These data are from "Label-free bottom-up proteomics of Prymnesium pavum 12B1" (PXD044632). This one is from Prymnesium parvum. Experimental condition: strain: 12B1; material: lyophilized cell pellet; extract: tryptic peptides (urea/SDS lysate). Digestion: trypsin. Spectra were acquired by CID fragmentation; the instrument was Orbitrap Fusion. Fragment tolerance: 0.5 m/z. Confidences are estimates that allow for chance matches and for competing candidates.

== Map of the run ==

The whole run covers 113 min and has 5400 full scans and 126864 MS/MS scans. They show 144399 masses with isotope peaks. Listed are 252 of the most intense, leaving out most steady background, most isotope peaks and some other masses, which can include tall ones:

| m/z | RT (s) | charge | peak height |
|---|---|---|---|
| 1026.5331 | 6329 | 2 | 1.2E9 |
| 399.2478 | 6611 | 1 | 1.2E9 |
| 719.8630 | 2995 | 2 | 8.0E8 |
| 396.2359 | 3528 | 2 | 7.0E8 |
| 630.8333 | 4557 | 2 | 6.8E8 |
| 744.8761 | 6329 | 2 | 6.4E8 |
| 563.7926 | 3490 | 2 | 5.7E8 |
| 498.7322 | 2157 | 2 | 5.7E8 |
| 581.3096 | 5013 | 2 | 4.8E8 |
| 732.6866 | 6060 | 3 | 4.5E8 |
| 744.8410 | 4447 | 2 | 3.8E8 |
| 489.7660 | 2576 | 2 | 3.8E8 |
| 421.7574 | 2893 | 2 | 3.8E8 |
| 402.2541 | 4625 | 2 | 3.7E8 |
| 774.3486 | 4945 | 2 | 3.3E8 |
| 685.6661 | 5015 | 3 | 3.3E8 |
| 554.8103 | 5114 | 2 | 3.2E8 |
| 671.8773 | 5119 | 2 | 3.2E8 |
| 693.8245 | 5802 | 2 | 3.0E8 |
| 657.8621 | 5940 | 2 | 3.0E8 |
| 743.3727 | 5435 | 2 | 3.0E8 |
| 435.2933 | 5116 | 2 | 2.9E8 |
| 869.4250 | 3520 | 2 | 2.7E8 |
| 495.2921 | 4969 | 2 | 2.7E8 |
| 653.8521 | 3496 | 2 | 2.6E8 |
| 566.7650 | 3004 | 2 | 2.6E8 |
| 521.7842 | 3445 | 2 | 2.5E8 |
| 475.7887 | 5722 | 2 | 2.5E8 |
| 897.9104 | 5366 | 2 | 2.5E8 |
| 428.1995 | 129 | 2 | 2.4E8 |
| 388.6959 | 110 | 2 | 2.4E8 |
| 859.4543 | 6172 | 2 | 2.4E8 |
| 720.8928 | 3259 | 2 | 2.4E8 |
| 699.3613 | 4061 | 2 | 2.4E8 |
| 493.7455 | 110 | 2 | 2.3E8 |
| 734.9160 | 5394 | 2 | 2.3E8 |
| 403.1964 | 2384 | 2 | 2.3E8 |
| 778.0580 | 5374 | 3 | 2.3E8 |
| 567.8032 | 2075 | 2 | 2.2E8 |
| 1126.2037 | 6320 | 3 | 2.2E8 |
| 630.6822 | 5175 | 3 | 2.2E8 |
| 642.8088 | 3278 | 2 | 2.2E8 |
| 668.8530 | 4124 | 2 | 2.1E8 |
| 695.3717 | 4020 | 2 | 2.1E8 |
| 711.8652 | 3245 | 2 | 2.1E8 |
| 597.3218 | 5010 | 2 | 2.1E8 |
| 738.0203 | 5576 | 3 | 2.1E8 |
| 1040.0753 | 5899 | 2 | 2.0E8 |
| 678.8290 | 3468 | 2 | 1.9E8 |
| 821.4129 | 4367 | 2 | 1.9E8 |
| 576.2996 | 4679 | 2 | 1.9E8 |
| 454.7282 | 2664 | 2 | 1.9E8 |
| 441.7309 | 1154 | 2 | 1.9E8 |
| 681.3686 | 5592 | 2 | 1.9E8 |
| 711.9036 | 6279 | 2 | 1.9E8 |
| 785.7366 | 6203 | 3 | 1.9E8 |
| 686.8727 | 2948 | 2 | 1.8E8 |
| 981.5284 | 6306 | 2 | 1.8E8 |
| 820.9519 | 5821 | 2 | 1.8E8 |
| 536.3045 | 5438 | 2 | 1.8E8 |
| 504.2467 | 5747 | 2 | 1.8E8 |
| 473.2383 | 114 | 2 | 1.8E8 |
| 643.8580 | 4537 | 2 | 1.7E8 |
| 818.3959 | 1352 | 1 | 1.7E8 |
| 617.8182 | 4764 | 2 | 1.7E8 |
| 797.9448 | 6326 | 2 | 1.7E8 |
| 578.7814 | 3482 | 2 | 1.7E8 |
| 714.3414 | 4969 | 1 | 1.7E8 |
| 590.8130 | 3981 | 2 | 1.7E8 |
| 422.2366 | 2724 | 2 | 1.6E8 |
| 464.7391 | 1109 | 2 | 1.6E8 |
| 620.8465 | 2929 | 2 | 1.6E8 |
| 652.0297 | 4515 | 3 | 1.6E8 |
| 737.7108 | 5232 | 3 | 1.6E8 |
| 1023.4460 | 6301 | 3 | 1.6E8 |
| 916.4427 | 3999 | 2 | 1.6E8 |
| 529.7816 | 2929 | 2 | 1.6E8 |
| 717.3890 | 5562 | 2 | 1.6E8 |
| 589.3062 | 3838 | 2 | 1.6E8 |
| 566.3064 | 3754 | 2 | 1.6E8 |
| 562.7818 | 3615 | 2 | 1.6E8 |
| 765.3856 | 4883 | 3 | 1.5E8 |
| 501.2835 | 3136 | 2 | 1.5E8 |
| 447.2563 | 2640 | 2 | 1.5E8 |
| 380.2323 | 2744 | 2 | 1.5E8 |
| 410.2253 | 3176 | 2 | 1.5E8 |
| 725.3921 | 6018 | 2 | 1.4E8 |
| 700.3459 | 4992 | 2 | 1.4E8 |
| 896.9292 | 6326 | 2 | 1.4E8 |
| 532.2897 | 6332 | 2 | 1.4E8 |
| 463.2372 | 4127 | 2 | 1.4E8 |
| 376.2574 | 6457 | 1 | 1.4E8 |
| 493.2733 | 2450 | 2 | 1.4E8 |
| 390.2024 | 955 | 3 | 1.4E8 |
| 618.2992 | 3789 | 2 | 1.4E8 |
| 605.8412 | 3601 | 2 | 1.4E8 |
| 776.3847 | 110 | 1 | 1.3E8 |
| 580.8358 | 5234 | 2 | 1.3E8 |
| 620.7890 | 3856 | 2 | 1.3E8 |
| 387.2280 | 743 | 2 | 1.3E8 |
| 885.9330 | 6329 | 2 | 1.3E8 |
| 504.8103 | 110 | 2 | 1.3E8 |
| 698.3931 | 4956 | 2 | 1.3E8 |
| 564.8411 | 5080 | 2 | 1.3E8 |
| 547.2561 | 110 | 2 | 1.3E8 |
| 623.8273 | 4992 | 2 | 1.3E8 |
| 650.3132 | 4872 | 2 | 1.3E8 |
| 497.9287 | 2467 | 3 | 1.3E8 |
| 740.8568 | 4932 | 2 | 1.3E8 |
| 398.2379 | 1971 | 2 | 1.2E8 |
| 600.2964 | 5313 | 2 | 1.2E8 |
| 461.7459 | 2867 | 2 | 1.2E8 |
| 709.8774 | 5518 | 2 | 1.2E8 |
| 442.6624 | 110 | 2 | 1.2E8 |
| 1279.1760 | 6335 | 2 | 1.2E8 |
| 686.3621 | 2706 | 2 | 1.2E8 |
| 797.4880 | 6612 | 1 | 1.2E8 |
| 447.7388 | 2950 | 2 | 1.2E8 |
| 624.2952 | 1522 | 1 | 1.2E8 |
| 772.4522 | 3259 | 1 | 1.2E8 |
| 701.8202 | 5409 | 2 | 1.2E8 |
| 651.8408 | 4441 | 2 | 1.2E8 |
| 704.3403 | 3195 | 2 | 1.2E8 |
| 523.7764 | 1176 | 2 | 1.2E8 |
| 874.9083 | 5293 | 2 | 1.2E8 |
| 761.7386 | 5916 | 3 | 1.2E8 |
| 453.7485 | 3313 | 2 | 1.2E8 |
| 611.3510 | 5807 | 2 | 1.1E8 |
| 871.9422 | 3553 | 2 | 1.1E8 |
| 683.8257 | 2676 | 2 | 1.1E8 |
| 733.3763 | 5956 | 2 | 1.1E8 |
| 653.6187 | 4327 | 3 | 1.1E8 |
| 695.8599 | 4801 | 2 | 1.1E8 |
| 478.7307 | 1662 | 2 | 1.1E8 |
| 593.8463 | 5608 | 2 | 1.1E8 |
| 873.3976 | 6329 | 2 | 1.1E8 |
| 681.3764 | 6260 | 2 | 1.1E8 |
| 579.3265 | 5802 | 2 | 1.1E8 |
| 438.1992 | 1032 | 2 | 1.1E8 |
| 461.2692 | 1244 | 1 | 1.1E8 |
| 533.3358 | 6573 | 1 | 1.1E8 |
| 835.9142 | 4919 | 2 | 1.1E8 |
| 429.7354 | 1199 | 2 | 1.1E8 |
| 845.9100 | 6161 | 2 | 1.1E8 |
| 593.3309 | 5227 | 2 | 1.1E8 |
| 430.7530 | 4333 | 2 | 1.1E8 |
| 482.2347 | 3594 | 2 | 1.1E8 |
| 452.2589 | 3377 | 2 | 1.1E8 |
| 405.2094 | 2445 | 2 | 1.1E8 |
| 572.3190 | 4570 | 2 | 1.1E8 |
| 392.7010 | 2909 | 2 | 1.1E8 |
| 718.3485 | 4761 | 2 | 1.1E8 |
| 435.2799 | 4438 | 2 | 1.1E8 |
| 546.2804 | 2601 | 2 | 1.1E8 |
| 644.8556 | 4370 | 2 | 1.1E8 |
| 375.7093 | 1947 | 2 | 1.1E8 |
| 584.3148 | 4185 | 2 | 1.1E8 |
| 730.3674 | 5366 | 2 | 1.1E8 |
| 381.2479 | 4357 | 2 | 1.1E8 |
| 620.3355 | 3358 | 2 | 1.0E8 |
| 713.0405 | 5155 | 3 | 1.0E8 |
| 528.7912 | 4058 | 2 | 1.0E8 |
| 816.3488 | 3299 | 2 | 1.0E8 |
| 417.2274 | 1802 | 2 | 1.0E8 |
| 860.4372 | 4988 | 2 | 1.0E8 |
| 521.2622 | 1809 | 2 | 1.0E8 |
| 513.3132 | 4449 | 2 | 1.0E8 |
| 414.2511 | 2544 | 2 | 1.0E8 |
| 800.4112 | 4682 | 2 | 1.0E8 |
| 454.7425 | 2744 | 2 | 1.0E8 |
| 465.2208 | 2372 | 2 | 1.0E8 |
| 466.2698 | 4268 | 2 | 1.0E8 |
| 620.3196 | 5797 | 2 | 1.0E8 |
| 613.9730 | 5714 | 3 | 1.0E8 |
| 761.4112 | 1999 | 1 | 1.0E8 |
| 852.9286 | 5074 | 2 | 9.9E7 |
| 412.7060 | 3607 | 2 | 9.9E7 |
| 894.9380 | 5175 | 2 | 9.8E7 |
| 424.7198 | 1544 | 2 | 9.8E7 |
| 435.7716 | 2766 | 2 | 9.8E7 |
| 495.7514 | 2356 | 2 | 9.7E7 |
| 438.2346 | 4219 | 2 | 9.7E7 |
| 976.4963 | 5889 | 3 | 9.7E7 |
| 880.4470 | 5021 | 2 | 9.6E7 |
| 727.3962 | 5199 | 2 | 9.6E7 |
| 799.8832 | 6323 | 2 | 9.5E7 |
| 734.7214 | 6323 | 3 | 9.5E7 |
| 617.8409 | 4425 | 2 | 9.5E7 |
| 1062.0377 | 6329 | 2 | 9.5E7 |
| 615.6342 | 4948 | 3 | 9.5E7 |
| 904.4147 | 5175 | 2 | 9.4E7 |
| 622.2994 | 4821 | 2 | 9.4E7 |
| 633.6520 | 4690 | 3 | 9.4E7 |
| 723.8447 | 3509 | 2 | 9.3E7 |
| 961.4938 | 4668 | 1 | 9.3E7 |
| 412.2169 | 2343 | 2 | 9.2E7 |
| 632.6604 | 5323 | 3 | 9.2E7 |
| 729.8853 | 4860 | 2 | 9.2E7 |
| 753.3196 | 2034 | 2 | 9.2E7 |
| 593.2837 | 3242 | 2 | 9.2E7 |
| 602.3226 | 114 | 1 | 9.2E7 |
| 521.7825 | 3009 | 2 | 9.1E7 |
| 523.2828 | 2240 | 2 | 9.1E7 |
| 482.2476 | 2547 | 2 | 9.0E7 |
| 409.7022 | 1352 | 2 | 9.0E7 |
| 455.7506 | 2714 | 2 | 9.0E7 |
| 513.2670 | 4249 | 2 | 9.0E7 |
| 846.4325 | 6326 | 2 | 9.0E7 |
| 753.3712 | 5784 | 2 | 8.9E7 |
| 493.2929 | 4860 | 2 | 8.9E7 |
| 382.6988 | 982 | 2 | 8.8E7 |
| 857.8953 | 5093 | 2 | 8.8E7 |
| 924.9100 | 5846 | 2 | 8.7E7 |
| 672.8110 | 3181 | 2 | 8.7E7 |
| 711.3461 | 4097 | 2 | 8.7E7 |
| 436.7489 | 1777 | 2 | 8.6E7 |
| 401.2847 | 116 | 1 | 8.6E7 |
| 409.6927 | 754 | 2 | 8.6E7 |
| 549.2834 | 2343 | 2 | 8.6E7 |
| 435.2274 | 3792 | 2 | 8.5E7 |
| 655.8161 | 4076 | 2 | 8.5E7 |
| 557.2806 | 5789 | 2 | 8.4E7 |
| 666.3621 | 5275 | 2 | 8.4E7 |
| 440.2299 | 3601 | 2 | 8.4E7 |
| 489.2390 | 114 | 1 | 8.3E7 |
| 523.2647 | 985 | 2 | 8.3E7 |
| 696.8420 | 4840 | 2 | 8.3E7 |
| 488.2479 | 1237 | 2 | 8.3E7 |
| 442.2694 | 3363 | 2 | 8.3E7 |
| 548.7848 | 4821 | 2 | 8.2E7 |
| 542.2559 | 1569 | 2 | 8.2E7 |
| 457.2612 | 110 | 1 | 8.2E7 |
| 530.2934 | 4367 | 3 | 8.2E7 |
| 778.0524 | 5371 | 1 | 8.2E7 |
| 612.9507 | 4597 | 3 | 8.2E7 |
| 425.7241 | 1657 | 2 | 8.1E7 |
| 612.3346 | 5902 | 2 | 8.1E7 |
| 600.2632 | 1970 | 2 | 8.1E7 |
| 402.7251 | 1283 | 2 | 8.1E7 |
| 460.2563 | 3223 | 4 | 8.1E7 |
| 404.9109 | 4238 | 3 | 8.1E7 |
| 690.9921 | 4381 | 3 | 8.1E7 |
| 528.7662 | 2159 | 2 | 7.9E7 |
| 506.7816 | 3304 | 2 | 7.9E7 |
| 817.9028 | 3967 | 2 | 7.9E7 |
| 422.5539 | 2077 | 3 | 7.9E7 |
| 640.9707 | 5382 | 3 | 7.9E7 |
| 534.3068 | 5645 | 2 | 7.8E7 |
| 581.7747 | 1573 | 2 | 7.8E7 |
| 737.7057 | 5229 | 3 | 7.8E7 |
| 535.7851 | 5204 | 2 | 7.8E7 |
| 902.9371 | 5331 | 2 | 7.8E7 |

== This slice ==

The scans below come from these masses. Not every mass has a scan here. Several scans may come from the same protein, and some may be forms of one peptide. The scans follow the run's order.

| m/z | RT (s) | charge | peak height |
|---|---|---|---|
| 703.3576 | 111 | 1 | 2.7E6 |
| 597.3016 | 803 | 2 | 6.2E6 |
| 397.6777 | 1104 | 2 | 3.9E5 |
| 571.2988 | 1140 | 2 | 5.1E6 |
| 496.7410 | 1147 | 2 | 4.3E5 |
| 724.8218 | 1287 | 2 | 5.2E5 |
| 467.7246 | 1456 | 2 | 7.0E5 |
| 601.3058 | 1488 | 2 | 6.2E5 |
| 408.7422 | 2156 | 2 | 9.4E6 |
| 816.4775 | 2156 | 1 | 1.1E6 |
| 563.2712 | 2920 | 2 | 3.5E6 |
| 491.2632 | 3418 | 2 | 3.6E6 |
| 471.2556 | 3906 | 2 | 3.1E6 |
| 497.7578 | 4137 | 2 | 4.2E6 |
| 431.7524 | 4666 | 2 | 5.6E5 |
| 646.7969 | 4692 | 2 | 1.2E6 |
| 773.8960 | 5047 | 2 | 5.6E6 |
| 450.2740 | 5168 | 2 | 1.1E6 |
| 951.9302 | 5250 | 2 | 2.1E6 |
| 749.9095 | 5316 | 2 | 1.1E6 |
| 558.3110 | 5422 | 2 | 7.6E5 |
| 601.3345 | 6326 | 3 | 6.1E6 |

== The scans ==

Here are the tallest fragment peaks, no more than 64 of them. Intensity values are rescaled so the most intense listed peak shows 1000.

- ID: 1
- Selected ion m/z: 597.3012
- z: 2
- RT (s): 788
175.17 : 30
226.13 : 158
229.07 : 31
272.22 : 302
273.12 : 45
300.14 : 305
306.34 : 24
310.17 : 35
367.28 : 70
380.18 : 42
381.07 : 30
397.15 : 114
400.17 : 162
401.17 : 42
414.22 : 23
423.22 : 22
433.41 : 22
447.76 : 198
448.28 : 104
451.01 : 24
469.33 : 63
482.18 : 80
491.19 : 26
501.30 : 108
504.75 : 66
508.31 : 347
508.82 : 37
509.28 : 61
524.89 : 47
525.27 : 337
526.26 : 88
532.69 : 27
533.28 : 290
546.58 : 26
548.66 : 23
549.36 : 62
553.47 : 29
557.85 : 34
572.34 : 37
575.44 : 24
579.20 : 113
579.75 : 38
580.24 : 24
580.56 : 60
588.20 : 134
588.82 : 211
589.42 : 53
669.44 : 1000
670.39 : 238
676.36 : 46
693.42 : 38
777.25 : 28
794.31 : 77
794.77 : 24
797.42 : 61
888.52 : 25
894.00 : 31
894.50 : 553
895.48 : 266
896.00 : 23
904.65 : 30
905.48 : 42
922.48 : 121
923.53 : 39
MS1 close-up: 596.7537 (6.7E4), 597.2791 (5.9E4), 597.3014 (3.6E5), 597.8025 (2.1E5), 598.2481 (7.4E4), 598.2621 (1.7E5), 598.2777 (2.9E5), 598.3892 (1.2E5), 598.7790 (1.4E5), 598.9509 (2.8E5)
Call: AGGNPQPATQPR
Confidence in the match: very high
Source protein: Serine/threonine protein phosphatase 2A regulatory subunit (AB1Y20_015384, A0AB34K0Q9)
What each peak is: y1 (175.17) | y2 (272.22) | y3 (400.17) | y4 (501.30) | y5 (572.34) | y6 (669.44) | y7 (797.42) | y8 (894.50) | y8 2+ (447.76) | y9 2+ (504.75) | y10 2+ (533.28) | b4 (300.14) | b5 (397.15) | b6 (525.27) | b8 (693.42) | b9 (794.31) | b10 (922.48) | b5-NH3 (380.18) | b6-NH3 (508.31) | b8-NH3 (676.36) | b10-NH3 (905.48) | precursor-H2O 2+ (588.20) | y3 M+1 (401.17) | b6 M+1 (526.26) | y6 M+1 (670.39) | y8 M+1 (895.48) | b10 M+1 (923.53)

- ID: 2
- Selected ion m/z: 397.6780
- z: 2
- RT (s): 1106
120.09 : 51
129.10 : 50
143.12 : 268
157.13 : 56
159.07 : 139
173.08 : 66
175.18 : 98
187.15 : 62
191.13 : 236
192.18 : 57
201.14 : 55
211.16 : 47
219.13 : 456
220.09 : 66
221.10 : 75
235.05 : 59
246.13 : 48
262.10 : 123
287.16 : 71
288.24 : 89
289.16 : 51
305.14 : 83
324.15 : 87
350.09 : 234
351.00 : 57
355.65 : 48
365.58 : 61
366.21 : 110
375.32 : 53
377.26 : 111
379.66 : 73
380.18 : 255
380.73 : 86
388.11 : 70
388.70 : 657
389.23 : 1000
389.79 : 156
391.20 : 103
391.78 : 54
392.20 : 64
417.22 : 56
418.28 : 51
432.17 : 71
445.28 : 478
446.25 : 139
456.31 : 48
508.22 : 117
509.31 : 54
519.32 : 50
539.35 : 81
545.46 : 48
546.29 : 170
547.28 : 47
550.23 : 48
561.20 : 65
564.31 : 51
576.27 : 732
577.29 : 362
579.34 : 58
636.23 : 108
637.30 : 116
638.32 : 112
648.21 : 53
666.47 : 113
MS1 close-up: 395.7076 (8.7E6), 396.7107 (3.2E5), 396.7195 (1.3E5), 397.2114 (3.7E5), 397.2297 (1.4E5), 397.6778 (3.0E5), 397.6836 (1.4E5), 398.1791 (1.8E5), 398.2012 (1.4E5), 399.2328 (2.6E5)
Call: unknown

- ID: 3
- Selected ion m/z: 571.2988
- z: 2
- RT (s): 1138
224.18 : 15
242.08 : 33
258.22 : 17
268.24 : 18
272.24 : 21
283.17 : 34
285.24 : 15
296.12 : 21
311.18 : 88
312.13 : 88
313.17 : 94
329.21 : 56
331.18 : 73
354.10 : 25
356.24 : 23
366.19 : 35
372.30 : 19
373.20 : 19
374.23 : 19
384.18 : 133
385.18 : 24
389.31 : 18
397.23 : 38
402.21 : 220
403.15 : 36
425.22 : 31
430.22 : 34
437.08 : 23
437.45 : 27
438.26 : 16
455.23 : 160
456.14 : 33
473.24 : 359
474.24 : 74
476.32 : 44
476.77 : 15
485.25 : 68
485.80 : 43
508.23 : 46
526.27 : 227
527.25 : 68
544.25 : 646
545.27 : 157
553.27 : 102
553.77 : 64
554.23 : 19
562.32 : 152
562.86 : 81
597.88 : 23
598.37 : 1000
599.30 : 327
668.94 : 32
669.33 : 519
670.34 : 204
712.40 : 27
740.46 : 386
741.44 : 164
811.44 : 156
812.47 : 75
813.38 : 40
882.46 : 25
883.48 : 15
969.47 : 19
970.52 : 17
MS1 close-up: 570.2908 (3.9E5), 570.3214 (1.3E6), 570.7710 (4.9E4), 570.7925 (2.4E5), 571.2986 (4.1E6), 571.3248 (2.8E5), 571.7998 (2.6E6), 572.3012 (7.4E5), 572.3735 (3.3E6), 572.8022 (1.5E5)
Call: ATSAAAAPATGPR
Confidence in the match: very high
Source protein: Serine/threonine protein phosphatase 2A regulatory subunit (AB1Y20_015384, A0AB34K0Q9)
What each peak is: y2 (272.24) | y3 (329.21) | y4 (430.22) | y6 (598.37) | y7 (669.33) | y8 (740.46) | y9 (811.44) | y10 (882.46) | y11 2+ (485.25) | b4 (331.18) | b5 (402.21) | b6 (473.24) | b7 (544.25) | b9 (712.40) | b10 (813.38) | y3-H2O (311.18) | y3-NH3 (312.13) | b3-H2O (242.08) | b4-H2O (313.17) | b5-H2O (384.18) | b6-H2O (455.23) | b7-H2O (526.27) | precursor-H2O 2+ (562.32) | b5 M+1 (403.15) | b6-H2O M+1 (456.14) | b6 M+1 (474.24) | b7-H2O M+1 (527.25) | b7 M+1 (545.27) | y6 M+1 (599.30) | y7 M+1 (670.34) | y8 M+1 (741.44) | y9 M+1 (812.47) | y10 M+1 (883.48)

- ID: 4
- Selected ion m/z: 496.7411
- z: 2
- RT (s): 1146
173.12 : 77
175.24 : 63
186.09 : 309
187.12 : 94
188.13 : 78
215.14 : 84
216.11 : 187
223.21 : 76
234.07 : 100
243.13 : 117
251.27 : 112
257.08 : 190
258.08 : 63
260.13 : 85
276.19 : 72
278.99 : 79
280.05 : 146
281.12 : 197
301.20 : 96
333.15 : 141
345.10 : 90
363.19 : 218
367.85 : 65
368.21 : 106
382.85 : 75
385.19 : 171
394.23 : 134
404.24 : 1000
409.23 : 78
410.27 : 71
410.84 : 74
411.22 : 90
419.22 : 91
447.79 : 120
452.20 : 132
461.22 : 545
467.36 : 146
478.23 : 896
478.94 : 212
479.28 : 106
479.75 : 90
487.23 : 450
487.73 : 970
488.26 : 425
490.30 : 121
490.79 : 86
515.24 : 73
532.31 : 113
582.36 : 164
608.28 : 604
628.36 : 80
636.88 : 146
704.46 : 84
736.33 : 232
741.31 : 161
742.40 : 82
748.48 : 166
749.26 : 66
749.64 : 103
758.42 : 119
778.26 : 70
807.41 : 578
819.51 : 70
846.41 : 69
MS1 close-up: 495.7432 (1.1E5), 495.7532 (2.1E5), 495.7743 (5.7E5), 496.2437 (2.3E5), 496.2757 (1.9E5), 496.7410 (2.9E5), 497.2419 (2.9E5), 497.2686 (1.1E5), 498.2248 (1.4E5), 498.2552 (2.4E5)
Call: ANAQFGAGEK
Confidence in the match: very high
Source protein: peptidylprolyl isomerase (AB1Y20_003239, A0AB34JB02)
What each peak is: y2 (276.19) | y3 (333.15) | y4 (404.24) | y5 (461.22) | y6 (608.28) | y7 (736.33) | y8 (807.41) | b2 (186.09) | b3 (257.08) | b4 (385.19) | b5 (532.31) | b9 (846.41) | b4-NH3 (368.21) | b5-NH3 (515.24) | precursor-H2O 2+ (487.73)

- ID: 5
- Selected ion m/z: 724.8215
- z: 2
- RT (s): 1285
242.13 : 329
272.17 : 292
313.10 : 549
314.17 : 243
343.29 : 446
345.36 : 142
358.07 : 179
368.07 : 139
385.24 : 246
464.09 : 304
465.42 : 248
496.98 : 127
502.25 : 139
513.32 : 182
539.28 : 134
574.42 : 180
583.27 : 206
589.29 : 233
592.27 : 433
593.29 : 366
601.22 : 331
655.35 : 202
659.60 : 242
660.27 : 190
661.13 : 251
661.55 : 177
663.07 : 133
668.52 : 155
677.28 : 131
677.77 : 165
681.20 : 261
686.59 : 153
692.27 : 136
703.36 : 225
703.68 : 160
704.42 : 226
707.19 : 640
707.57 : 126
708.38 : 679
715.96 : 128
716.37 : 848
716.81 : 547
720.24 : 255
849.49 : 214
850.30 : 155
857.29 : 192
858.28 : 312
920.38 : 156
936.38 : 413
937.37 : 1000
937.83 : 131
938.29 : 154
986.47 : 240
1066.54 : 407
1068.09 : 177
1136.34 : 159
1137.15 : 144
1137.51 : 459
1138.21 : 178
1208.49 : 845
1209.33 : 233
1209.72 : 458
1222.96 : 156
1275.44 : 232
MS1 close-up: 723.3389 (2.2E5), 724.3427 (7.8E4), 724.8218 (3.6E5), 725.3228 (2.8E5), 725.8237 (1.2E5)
Call: LQAAESEQQC[Carbamidomethyl]ER
Confidence in the match: very high
Source protein: peptidylprolyl isomerase (AB1Y20_003239, A0AB34JB02)
What each peak is: y3 (464.09) | y4 (592.27) | y5 (720.24) | y7 (936.38) | y9 (1136.34) | y11 2+ (668.52) | b2 (242.13) | b3 (313.10) | b5 (513.32) | b8 (857.29) | b6-NH3 (583.27) | precursor-H2O 2+ (715.96) | y9 M+1 (1137.15)

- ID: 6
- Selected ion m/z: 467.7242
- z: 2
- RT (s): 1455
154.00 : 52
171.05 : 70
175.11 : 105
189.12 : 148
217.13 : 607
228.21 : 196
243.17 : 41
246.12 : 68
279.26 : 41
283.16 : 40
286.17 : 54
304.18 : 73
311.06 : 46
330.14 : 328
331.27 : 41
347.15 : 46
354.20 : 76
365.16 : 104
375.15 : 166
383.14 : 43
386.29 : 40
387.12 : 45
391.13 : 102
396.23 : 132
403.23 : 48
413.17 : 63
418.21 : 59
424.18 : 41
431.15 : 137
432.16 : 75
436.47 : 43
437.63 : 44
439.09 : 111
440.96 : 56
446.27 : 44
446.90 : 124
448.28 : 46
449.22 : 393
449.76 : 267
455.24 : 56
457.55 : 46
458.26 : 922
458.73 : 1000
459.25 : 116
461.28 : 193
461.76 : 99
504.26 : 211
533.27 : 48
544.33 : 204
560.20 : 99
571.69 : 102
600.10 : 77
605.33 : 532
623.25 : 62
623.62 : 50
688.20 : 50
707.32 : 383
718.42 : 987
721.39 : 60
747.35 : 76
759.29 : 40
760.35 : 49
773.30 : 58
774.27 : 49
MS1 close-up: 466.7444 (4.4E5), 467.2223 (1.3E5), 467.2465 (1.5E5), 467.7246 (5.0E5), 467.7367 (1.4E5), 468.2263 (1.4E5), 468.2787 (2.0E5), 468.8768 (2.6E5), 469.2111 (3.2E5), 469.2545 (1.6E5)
Call: SELTEAER
Confidence in the match: very high
Source protein: PDZ domain-containing protein (AB1Y20_023416, A0AB34JG67)
What each peak is: y1 (175.11) | y2 (304.18) | y3 (375.15) | y4 (504.26) | y5 (605.33) | y6 (718.42) | y7 2+ (424.18) | b2 (217.13) | b3 (330.14) | b4 (431.15) | b5 (560.20) | b7 (760.35) | y2-H2O (286.17) | b4-H2O (413.17) | a2 (189.12) | a4 (403.23) | precursor-H2O 2+ (458.73)

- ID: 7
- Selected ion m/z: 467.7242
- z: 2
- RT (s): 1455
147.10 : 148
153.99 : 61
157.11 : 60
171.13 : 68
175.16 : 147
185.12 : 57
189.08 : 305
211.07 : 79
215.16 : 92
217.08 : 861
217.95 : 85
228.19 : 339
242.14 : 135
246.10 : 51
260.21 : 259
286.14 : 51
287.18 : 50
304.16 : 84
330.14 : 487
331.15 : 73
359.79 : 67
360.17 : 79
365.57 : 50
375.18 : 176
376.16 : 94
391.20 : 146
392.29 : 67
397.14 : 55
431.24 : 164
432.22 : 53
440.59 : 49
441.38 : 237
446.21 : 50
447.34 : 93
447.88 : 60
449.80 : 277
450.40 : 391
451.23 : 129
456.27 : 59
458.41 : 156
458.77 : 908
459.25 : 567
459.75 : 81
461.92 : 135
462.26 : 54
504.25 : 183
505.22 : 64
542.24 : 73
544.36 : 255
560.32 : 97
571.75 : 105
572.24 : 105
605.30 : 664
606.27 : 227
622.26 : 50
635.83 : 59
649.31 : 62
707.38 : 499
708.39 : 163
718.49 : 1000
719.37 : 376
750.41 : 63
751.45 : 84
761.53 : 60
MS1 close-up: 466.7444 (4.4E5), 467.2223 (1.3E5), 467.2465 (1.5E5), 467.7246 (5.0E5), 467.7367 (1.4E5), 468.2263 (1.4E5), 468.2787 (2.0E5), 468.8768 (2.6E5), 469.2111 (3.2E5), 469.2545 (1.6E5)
The same precursor as scan 6 and at about the same time. Shared peaks include scan 6's b4, b5, y1, y2, y3, y4, y5 and y6.
Call: SELTEAER
Confidence in the match: very high
Source protein: PDZ domain-containing protein (AB1Y20_023416, A0AB34JG67)
What each peak is: y1 (175.16) | y2 (304.16) | y3 (375.18) | y4 (504.25) | y5 (605.30) | y6 (718.49) | y6 2+ (359.79) | b2 (217.08) | b3 (330.14) | b4 (431.24) | b5 (560.32) | y1-H2O (157.11) | y2-H2O (286.14) | b5-H2O (542.24) | a2 (189.08) | precursor-H2O 2+ (458.77) | b4 M+1 (432.22) | y4 M+1 (505.22) | y5 M+1 (606.27) | y6 M+1 (719.37)

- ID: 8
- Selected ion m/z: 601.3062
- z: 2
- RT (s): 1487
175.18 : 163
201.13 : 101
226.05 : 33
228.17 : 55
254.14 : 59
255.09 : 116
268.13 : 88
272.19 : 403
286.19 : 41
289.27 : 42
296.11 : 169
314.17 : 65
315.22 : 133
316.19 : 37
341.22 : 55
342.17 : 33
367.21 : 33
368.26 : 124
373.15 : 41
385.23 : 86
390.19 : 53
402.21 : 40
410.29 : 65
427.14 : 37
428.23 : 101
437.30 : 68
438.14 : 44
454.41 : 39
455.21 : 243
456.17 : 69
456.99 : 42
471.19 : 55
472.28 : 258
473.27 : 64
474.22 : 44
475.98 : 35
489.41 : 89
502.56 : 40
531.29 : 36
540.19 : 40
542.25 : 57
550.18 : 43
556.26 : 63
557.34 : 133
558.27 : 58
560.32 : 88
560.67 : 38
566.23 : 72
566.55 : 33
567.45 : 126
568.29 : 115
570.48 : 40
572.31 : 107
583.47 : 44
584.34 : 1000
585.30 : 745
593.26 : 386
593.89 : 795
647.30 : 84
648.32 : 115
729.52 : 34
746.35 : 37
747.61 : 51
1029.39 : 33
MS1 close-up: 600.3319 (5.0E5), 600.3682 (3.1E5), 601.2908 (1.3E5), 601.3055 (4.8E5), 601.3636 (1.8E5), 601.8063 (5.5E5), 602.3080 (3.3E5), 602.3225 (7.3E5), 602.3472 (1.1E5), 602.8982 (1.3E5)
Call: ADVSWAHFLR
Confidence in the match: very low
Source protein: Transmembrane protein (AB1Y20_014384, A0AB34IGG6), if the peptide is right
What each peak is: y1 (175.18) | y4 (572.31) | b3 (286.19) | b4 (373.15) | b3-H2O (268.13) | a5 (531.29) | precursor-NH3 2+ (593.26)

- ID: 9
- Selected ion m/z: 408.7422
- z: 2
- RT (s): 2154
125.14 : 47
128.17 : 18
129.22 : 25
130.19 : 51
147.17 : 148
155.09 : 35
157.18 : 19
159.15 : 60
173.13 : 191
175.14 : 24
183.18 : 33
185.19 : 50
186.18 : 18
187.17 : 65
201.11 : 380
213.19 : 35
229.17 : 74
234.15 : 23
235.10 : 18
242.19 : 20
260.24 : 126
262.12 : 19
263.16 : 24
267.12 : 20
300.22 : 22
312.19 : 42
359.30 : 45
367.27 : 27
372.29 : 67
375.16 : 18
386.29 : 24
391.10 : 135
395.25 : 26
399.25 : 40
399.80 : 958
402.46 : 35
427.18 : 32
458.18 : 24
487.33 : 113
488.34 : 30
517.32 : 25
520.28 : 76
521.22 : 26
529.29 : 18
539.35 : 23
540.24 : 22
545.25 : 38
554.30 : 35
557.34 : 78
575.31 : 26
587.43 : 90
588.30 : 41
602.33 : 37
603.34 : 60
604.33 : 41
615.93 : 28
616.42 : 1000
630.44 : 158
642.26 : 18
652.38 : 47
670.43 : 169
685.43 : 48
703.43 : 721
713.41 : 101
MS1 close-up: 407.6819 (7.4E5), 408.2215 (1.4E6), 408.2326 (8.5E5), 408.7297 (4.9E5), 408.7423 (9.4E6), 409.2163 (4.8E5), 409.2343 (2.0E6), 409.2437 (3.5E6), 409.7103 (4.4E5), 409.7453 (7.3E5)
Call: LSEQVLK
Confidence in the match: very high
Source protein: Serine/threonine protein phosphatase 2A regulatory subunit (AB1Y20_015384, A0AB34K0Q9)
What each peak is: y1 (147.17) | y2 (260.24) | y3 (359.30) | y4 (487.33) | y5 (616.42) | y6 (703.43) | b2 (201.11) | b4 (458.18) | b5 (557.34) | b6 (670.43) | y2-H2O (242.19) | y6-H2O (685.43) | b2-H2O (183.18) | b3-H2O (312.19) | b5-H2O (539.35) | b6-H2O (652.38) | a2 (173.13) | precursor-H2O 2+ (399.80) | y4 M+1 (488.34)

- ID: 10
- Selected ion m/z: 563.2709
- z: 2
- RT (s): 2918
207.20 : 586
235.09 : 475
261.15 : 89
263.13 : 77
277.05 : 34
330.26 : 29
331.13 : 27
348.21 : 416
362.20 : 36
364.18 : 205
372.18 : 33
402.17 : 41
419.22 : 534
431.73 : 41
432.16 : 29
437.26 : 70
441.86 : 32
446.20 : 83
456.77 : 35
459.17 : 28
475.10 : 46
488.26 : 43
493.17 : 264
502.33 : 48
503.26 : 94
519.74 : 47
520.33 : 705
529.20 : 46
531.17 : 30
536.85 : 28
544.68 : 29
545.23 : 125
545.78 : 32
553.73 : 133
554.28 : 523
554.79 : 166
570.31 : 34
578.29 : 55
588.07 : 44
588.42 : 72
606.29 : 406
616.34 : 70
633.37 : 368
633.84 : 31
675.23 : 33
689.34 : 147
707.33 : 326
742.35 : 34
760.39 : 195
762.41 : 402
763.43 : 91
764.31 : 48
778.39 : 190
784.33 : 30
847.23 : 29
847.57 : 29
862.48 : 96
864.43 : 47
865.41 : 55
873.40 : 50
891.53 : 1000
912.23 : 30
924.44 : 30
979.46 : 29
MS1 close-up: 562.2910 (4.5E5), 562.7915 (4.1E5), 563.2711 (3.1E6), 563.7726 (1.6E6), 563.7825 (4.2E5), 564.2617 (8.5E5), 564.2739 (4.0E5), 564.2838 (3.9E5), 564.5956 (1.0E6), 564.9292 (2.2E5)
Call: SFEELTASNK
Confidence in the match: very high
Source protein: Serine/threonine protein phosphatase 2A regulatory subunit (AB1Y20_015384, A0AB34K0Q9)
What each peak is: y2 (261.15) | y3 (348.21) | y4 (419.22) | y5 (520.33) | y6 (633.37) | y7 (762.41) | y8 (891.53) | y8 2+ (446.20) | y9 2+ (519.74) | b2 (235.09) | b3 (364.18) | b4 (493.17) | b5 (606.29) | b6 (707.33) | b7 (778.39) | b8 (865.41) | b9 (979.46) | y3-H2O (330.26) | y4-NH3 (402.17) | y5-H2O (502.33) | y5-NH3 (503.26) | y6-NH3 (616.34) | y8-H2O (873.40) | b4-H2O (475.10) | b6-H2O (689.34) | b7-H2O (760.39) | a2 (207.20) | a5 (578.29) | precursor-H2O 2+ (554.28) | y7 M+1 (763.43)

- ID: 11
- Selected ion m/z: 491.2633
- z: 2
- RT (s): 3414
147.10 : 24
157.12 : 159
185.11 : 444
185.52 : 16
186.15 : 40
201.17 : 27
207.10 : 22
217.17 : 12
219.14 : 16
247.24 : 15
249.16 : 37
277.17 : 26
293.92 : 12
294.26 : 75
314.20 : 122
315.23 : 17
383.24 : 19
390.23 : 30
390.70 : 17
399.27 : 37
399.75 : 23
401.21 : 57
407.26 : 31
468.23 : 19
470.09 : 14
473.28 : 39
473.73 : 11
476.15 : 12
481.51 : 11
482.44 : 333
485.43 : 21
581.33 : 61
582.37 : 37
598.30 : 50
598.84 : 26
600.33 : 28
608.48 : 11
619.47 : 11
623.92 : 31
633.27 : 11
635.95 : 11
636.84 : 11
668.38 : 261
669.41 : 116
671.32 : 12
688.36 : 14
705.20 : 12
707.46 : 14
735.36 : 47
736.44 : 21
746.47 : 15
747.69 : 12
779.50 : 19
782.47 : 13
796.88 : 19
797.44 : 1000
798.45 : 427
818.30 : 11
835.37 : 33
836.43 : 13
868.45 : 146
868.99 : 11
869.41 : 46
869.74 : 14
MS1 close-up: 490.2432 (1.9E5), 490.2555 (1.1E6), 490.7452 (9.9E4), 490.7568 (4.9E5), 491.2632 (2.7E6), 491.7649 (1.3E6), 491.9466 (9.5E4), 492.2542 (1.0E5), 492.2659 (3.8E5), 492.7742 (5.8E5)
Call: LAESSSLFK
Confidence in the match: very high
Source protein: Serine/threonine protein phosphatase 2A regulatory subunit (AB1Y20_015384, A0AB34K0Q9)
What each peak is: y1 (147.10) | y2 (294.26) | y3 (407.26) | y5 (581.33) | y6 (668.38) | y7 (797.44) | y7 2+ (399.27) | y8 (868.45) | b2 (185.11) | b3 (314.20) | b4 (401.21) | b8 (835.37) | y2-NH3 (277.17) | a2 (157.12) | precursor-H2O 2+ (482.44) | y6 M+1 (669.41) | y7 M+1 (798.45) | b8 M+1 (836.43)

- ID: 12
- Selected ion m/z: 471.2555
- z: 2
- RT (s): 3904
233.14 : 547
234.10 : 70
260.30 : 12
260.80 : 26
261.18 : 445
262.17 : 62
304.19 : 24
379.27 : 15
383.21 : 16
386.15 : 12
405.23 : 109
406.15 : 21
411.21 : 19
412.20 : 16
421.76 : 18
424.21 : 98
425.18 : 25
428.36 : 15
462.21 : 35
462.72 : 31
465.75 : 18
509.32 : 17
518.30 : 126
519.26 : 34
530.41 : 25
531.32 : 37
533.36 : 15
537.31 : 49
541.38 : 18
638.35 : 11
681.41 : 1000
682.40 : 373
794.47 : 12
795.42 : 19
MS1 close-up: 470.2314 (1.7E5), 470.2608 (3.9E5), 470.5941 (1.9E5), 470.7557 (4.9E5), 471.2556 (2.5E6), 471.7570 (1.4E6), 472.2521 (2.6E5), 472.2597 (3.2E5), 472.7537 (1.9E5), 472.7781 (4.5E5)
Call: FIYITER
Confidence in the match: very high
Source protein: Serine/threonine protein phosphatase 2A regulatory subunit (AB1Y20_015384, A0AB34K0Q9)
What each peak is: y2 (304.19) | y3 (405.23) | y4 (518.30) | y5 (681.41) | b2 (261.18) | b3 (424.21) | b4 (537.31) | b5 (638.35) | a2 (233.14) | precursor-H2O 2+ (462.21) | b3 M+1 (425.18) | y5 M+1 (682.40)

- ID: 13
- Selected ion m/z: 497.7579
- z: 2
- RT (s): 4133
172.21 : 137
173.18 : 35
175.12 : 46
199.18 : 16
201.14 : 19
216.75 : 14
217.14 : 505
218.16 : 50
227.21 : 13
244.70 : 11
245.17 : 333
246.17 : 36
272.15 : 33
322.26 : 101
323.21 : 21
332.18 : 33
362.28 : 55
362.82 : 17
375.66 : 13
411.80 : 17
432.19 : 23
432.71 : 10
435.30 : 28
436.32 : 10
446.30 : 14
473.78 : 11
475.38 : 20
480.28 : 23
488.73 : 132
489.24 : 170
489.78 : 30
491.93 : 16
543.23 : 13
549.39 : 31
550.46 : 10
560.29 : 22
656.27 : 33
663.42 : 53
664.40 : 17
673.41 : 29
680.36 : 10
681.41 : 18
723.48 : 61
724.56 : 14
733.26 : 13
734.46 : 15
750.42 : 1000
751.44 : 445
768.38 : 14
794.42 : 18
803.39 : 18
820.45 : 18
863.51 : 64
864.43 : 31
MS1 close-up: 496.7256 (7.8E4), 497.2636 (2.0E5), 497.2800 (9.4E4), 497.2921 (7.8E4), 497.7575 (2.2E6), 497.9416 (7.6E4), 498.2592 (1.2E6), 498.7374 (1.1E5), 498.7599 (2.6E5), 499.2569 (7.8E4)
Call: MISNNLFR
Confidence in the match: very high
Source protein: Serine/threonine protein phosphatase 2A regulatory subunit (AB1Y20_015384, A0AB34K0Q9)
What each peak is: y1 (175.12) | y2 (322.26) | y3 (435.30) | y4 (549.39) | y5 (663.42) | y6 (750.42) | y7 (863.51) | y7 2+ (432.19) | b2 (245.17) | b3 (332.18) | b5 (560.29) | b6 (673.41) | b6-NH3 (656.27) | a2 (217.14) | precursor-H2O 2+ (488.73) | y3 M+1 (436.32) | y4 M+1 (550.46) | y5 M+1 (664.40) | y6 M+1 (751.44) | y7 M+1 (864.43)

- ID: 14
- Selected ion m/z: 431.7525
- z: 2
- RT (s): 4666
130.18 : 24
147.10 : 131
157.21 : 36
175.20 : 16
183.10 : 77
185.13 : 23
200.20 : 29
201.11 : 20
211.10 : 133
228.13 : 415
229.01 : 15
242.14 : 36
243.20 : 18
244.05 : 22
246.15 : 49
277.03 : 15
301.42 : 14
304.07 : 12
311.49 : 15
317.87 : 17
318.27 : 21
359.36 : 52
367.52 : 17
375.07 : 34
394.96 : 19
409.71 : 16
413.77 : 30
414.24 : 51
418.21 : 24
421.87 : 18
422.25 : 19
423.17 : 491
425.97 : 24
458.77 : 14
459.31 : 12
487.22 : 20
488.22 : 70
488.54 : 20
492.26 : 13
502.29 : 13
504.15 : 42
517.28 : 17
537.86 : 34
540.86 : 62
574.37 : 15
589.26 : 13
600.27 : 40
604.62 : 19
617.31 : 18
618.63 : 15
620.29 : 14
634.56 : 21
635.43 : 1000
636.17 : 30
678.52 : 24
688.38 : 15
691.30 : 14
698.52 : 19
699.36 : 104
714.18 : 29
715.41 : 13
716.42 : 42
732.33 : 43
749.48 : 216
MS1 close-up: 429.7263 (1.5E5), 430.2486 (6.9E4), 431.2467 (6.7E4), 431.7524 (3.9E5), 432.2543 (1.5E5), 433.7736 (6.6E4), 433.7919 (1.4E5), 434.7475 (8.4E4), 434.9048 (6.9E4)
Call: LNFELVK
Confidence in the match: very high
Source protein: Beta-galactosidase (AB1Y20_000750, A0AB34K5P6)
What each peak is: y1 (147.10) | y2 (246.15) | y3 (359.36) | y4 (488.22) | y5 (635.43) | y5 2+ (318.27) | y6 (749.48) | b2 (228.13) | b4 (504.15) | b6 (716.42) | y6-NH3 (732.33) | b2-NH3 (211.10) | b4-NH3 (487.22) | b5-NH3 (600.27) | b6-NH3 (699.36) | a2 (200.20) | precursor-H2O 2+ (423.17)

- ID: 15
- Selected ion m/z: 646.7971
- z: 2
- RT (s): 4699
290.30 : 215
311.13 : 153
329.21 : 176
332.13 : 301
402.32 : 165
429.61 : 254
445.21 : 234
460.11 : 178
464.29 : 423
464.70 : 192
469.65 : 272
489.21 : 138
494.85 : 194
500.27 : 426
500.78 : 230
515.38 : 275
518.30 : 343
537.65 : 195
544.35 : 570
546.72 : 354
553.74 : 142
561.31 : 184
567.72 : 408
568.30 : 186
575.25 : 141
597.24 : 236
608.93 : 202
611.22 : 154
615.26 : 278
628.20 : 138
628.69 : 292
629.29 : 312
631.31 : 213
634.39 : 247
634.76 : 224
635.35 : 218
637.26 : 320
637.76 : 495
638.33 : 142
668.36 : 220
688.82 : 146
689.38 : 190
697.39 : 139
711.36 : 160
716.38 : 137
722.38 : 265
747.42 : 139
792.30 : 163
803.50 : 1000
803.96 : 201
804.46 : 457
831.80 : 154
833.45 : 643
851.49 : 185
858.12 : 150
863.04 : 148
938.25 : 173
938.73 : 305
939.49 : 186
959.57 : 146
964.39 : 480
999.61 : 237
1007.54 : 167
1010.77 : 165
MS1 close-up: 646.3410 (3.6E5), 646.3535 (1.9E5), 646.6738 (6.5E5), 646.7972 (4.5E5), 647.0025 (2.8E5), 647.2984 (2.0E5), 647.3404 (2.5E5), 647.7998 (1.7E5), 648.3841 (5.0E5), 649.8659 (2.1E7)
Call: VTQMWEDIDR
Confidence in the match: high
Source protein: Serine/threonine protein phosphatase 2A regulatory subunit (AB1Y20_015384, A0AB34K0Q9)
What each peak is: y2 (290.30) | y4 (518.30) | y6 (833.45) | y7 (964.39) | y8 2+ (546.72) | b3 (329.21) | b4 (460.11) | b3-H2O (311.13) | precursor-H2O 2+ (637.76)

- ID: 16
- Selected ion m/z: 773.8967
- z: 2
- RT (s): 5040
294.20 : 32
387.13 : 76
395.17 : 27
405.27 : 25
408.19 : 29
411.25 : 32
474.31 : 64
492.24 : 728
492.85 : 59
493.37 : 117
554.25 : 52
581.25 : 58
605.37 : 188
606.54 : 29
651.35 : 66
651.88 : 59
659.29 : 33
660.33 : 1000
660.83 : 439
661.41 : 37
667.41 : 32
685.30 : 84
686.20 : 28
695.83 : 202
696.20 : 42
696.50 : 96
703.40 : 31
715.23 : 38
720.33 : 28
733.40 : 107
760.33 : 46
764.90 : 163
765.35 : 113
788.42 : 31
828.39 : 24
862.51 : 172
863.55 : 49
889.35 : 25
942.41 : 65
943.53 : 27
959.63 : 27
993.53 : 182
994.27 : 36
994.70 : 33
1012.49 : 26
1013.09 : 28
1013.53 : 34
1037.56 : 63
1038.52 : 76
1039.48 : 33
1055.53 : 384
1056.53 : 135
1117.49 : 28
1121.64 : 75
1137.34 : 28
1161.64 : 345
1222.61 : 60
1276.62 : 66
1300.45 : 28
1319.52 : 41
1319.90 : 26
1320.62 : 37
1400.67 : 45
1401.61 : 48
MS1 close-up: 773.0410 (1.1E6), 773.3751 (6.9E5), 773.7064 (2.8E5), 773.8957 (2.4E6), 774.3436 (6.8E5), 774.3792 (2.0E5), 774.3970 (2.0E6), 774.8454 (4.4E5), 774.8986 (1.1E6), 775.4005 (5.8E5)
Call: VGAPTQMEQLPTFK
Confidence in the match: very high
Source protein: Serine/threonine protein phosphatase 2A regulatory subunit (AB1Y20_015384, A0AB34K0Q9)
What each peak is: y2 (294.20) | y3 (395.17) | y4 (492.24) | y5 (605.37) | y6 (733.40) | y7 (862.51) | y8 (993.53) | y9 (1121.64) | y10 (1222.61) | y11 2+ (660.33) | y12 2+ (695.83) | b6 (554.25) | b7 (685.30) | b9 (942.41) | b10 (1055.53) | b13 (1400.67) | y4-H2O (474.31) | b5-H2O (408.19) | b7-H2O (667.41) | b10-H2O (1037.56) | b10-NH3 (1038.52) | precursor-H2O 2+ (764.90) | y5 M+1 (606.54) | b7 M+1 (686.20) | y7 M+1 (863.55) | b9 M+1 (943.53) | b10-NH3 M+1 (1039.48) | b10 M+1 (1056.53) | b13 M+1 (1401.61)

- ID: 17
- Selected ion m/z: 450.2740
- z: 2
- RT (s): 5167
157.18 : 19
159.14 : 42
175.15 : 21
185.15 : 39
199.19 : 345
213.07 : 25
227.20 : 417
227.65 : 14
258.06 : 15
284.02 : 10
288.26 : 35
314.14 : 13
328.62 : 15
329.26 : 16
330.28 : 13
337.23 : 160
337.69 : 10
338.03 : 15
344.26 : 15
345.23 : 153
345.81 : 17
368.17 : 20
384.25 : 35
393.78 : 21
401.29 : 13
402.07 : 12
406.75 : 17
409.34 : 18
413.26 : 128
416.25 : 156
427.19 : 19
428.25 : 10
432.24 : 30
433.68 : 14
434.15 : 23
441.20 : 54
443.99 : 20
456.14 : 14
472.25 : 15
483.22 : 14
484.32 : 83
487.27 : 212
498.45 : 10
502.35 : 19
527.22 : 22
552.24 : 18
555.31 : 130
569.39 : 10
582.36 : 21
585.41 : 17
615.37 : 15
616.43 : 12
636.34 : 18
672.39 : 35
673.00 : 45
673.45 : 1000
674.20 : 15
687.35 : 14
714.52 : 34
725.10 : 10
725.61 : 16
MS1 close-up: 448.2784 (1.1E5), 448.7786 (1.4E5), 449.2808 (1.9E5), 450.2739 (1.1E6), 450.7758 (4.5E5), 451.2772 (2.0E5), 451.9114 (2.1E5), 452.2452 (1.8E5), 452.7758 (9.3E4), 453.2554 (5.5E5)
Call: LLWAAGLR
Confidence in the match: very high
Source protein: Beta-galactosidase (AB1Y20_000750, A0AB34K5P6)
What each peak is: y1 (175.15) | y2 (288.26) | y3 (345.23) | y4 (416.25) | y5 (487.27) | y6 (673.45) | y6 2+ (337.23) | y7 2+ (393.78) | b2 (227.20) | b3 (413.26) | b4 (484.32) | b5 (555.31) | a2 (199.19) | precursor-H2O 2+ (441.20) | Imm-W (159.14)

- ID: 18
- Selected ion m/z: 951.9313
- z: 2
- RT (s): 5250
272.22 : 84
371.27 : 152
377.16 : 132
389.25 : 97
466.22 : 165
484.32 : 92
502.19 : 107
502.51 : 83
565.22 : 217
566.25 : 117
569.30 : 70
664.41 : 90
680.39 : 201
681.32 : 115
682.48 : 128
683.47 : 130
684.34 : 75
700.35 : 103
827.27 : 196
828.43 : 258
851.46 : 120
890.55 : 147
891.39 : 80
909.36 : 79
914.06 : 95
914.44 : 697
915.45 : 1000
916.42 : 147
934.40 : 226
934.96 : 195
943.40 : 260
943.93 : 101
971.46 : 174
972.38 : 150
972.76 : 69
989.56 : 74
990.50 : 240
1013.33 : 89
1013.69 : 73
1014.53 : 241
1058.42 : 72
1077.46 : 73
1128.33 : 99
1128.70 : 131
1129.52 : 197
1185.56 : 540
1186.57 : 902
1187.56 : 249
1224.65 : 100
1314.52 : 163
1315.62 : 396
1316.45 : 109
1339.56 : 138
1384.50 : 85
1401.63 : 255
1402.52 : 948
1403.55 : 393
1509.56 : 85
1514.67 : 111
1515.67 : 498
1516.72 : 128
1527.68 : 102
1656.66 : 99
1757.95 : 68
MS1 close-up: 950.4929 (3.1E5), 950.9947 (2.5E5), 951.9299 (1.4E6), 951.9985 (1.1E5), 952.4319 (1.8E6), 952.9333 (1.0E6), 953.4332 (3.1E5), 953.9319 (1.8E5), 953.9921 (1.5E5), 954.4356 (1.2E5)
Call: TTSVLSEGDVSFDGMETK
Confidence in the match: very high
Source protein: Serine/threonine protein phosphatase 2A regulatory subunit (AB1Y20_015384, A0AB34K0Q9)
What each peak is: y3 (377.16) | y5 (565.22) | y6 (680.39) | y7 (827.27) | y8 (914.44) | y9 (1013.33) | y10 (1128.70) | y11 (1185.56) | y12 (1314.52) | y13 (1401.63) | y14 (1514.67) | b4 (389.25) | b5 (502.19) | b9 (890.55) | b10 (989.56) | y13-NH3 (1384.50) | b3-H2O (272.22) | b4-H2O (371.27) | b5-H2O (484.32) | b7-H2O (700.35) | b10-H2O (971.46) | b11-H2O (1058.42) | y6 M+1 (681.32) | b9 M+1 (891.39)

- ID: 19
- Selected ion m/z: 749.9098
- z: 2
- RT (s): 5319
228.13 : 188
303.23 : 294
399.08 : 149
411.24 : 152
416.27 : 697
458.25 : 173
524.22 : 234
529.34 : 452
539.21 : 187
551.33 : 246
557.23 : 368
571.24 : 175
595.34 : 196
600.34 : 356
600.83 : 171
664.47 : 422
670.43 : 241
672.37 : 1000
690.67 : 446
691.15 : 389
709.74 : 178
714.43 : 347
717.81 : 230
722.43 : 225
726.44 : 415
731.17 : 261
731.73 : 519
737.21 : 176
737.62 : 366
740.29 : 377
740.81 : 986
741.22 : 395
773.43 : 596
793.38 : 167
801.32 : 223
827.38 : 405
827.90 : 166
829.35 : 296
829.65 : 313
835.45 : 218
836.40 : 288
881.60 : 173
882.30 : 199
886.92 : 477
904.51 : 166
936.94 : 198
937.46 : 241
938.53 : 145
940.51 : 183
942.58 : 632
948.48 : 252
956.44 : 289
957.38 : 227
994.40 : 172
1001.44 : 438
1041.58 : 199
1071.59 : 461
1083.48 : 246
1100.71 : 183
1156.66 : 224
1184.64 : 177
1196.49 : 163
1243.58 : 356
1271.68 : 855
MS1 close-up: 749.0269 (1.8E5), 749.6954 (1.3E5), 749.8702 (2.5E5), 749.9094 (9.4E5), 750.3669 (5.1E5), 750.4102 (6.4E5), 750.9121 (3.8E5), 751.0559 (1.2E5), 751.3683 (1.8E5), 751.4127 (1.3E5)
Call: VQSLELDNALLQR
Confidence in the match: very high
Source protein: PDZ domain-containing protein (AB1Y20_023416, A0AB34JG67)
What each peak is: y2 (303.23) | y3 (416.27) | y4 (529.34) | y5 (600.34) | y6 (714.43) | y7 (829.35) | y8 (942.58) | y9 (1071.59) | y10 (1184.64) | y11 (1271.68) | b2 (228.13) | b5 (557.23) | b6 (670.43) | b10 (1083.48) | b4-NH3 (411.24) | b5-H2O (539.21) | precursor-H2O 2+ (740.81)

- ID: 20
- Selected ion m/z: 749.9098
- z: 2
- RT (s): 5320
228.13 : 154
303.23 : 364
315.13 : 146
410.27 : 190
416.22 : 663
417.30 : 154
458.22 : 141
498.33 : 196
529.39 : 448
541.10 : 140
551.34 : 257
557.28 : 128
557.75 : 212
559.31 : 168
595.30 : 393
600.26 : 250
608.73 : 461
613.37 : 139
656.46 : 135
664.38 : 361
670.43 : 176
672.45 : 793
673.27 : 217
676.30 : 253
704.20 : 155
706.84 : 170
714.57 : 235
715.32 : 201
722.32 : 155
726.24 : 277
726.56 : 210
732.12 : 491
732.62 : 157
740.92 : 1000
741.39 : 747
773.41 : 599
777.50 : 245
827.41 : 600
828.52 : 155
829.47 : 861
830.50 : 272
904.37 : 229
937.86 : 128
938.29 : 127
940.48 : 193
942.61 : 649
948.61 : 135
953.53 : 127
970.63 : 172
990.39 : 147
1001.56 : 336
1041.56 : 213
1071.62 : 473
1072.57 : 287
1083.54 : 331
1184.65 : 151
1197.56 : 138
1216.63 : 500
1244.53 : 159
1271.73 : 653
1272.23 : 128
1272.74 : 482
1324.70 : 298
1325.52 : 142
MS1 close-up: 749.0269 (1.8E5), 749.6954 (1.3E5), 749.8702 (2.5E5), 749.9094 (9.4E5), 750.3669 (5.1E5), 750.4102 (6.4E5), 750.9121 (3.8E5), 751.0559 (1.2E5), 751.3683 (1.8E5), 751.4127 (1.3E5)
Same precursor as scan 19 and at about the same time. The peaks in common include that scan's y4, y5, y6, y7, y8, y9, y10 and y11.
Call: VQSLELDNALLQR
Confidence in the match: very high
Source protein: PDZ domain-containing protein (AB1Y20_023416, A0AB34JG67)
What each peak is: y2 (303.23) | y3 (416.22) | y4 (529.39) | y5 (600.26) | y6 (714.57) | y7 (829.47) | y8 (942.61) | y9 (1071.62) | y10 (1184.65) | y11 (1271.73) | b2 (228.13) | b3 (315.13) | b5 (557.28) | b6 (670.43) | b9 (970.63) | b10 (1083.54) | b12 (1324.70) | b4-H2O (410.27) | b9-NH3 (953.53) | precursor-H2O 2+ (740.92) | y3 M+1 (417.30) | y7 M+1 (830.50) | y9 M+1 (1072.57) | b12 M+1 (1325.52)

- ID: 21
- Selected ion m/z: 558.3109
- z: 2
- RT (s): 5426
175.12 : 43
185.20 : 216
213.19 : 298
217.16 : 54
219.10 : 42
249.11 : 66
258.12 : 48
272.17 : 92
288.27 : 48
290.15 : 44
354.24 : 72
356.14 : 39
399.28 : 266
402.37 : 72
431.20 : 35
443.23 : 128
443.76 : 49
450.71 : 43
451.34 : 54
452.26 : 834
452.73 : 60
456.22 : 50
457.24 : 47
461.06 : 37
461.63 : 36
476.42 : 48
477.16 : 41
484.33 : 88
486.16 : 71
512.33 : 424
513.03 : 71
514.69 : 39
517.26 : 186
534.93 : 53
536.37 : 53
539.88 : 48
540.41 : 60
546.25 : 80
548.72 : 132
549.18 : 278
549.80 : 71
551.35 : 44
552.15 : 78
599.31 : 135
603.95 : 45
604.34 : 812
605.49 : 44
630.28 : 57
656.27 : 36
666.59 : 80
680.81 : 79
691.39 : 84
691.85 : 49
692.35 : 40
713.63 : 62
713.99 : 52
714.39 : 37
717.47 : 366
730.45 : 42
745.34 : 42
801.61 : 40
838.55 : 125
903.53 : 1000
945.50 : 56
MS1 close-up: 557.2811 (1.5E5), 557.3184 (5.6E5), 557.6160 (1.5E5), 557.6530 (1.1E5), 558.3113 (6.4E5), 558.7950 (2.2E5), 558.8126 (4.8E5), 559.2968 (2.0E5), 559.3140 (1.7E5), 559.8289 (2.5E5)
Call: LVWLSDNLR
Confidence in the match: very high
Source protein: PDZ domain-containing protein (AB1Y20_023416, A0AB34JG67)
What each peak is: y1 (175.12) | y2 (288.27) | y3 (402.37) | y4 (517.26) | y5 (604.34) | y6 (717.47) | y7 (903.53) | y7 2+ (452.26) | b2 (213.19) | b3 (399.28) | b4 (512.33) | b5 (599.31) | y7-H2O 2+ (443.23) | a2 (185.20) | a4 (484.33) | precursor-H2O 2+ (549.18) | y5 M+1 (605.49)

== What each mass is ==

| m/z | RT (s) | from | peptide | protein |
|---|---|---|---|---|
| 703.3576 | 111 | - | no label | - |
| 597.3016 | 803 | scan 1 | AGGNPQPATQPR | Serine/threonine protein phosphatase 2A regulatory subunit (A0AB34K0Q9) |
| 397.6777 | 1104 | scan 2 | no label | - |
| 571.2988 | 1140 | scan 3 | ATSAAAAPATGPR | Serine/threonine protein phosphatase 2A regulatory subunit (A0AB34K0Q9) |
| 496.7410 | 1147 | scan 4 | ANAQFGAGEK | peptidylprolyl isomerase (A0AB34JB02) |
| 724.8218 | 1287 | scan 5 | LQAAESEQQC[Carbamidomethyl]ER | peptidylprolyl isomerase (A0AB34JB02) |
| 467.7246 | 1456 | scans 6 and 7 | SELTEAER | PDZ domain-containing protein (A0AB34JG67) |
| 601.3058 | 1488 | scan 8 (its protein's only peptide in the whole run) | ADVSWAHFLR (only a guess) | Transmembrane protein (A0AB34IGG6), if the peptide is right (rests on one peptide) |
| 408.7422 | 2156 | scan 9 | LSEQVLK | Serine/threonine protein phosphatase 2A regulatory subunit (A0AB34K0Q9) |
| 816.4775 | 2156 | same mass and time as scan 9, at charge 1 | LSEQVLK | Serine/threonine protein phosphatase 2A regulatory subunit (A0AB34K0Q9) |
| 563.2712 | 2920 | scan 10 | SFEELTASNK | Serine/threonine protein phosphatase 2A regulatory subunit (A0AB34K0Q9) |
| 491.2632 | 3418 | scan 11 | LAESSSLFK | Serine/threonine protein phosphatase 2A regulatory subunit (A0AB34K0Q9) |
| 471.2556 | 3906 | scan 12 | FIYITER | Serine/threonine protein phosphatase 2A regulatory subunit (A0AB34K0Q9) |
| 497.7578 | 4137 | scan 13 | MISNNLFR | Serine/threonine protein phosphatase 2A regulatory subunit (A0AB34K0Q9) |
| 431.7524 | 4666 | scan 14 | LNFELVK | Beta-galactosidase (A0AB34K5P6) |
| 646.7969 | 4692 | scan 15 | VTQMWEDIDR | Serine/threonine protein phosphatase 2A regulatory subunit (A0AB34K0Q9) |
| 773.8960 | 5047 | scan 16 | VGAPTQMEQLPTFK | Serine/threonine protein phosphatase 2A regulatory subunit (A0AB34K0Q9) |
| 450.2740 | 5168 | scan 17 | LLWAAGLR | Beta-galactosidase (A0AB34K5P6) |
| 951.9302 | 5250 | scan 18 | TTSVLSEGDVSFDGMETK | Serine/threonine protein phosphatase 2A regulatory subunit (A0AB34K0Q9) |
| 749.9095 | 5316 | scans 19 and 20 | VQSLELDNALLQR | PDZ domain-containing protein (A0AB34JG67) |
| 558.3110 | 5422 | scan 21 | LVWLSDNLR | PDZ domain-containing protein (A0AB34JG67) |
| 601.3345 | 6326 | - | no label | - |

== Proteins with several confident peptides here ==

- Scans 1, 3, 9, 10, 11, 12, 13, 15, 16 and 18: 10 peptides of Serine/threonine protein phosphatase 2A regulatory subunit (AB1Y20_015384, A0AB34K0Q9). These scans cover residues 18-30, 40-51, 70-83, 147-154, 260-266, 330-336, 475-493 and 512-539 of its 556 residues.
- Scans 4 and 5: 2 peptides of peptidylprolyl isomerase (AB1Y20_003239, A0AB34JB02). These scans cover residues 59-70 and 559-568 of its 683 residues.
- Scans 6, 7, 19, 20 and 21: 3 peptides of PDZ domain-containing protein (AB1Y20_023416, A0AB34JG67). These scans cover residues 219-231, 341-348 and 424-432 of its 698 residues.
- Scans 14 and 17: 2 peptides of Beta-galactosidase (AB1Y20_000750, A0AB34K5P6). These scans cover residues 44-51 and 194-200 of its 214 residues.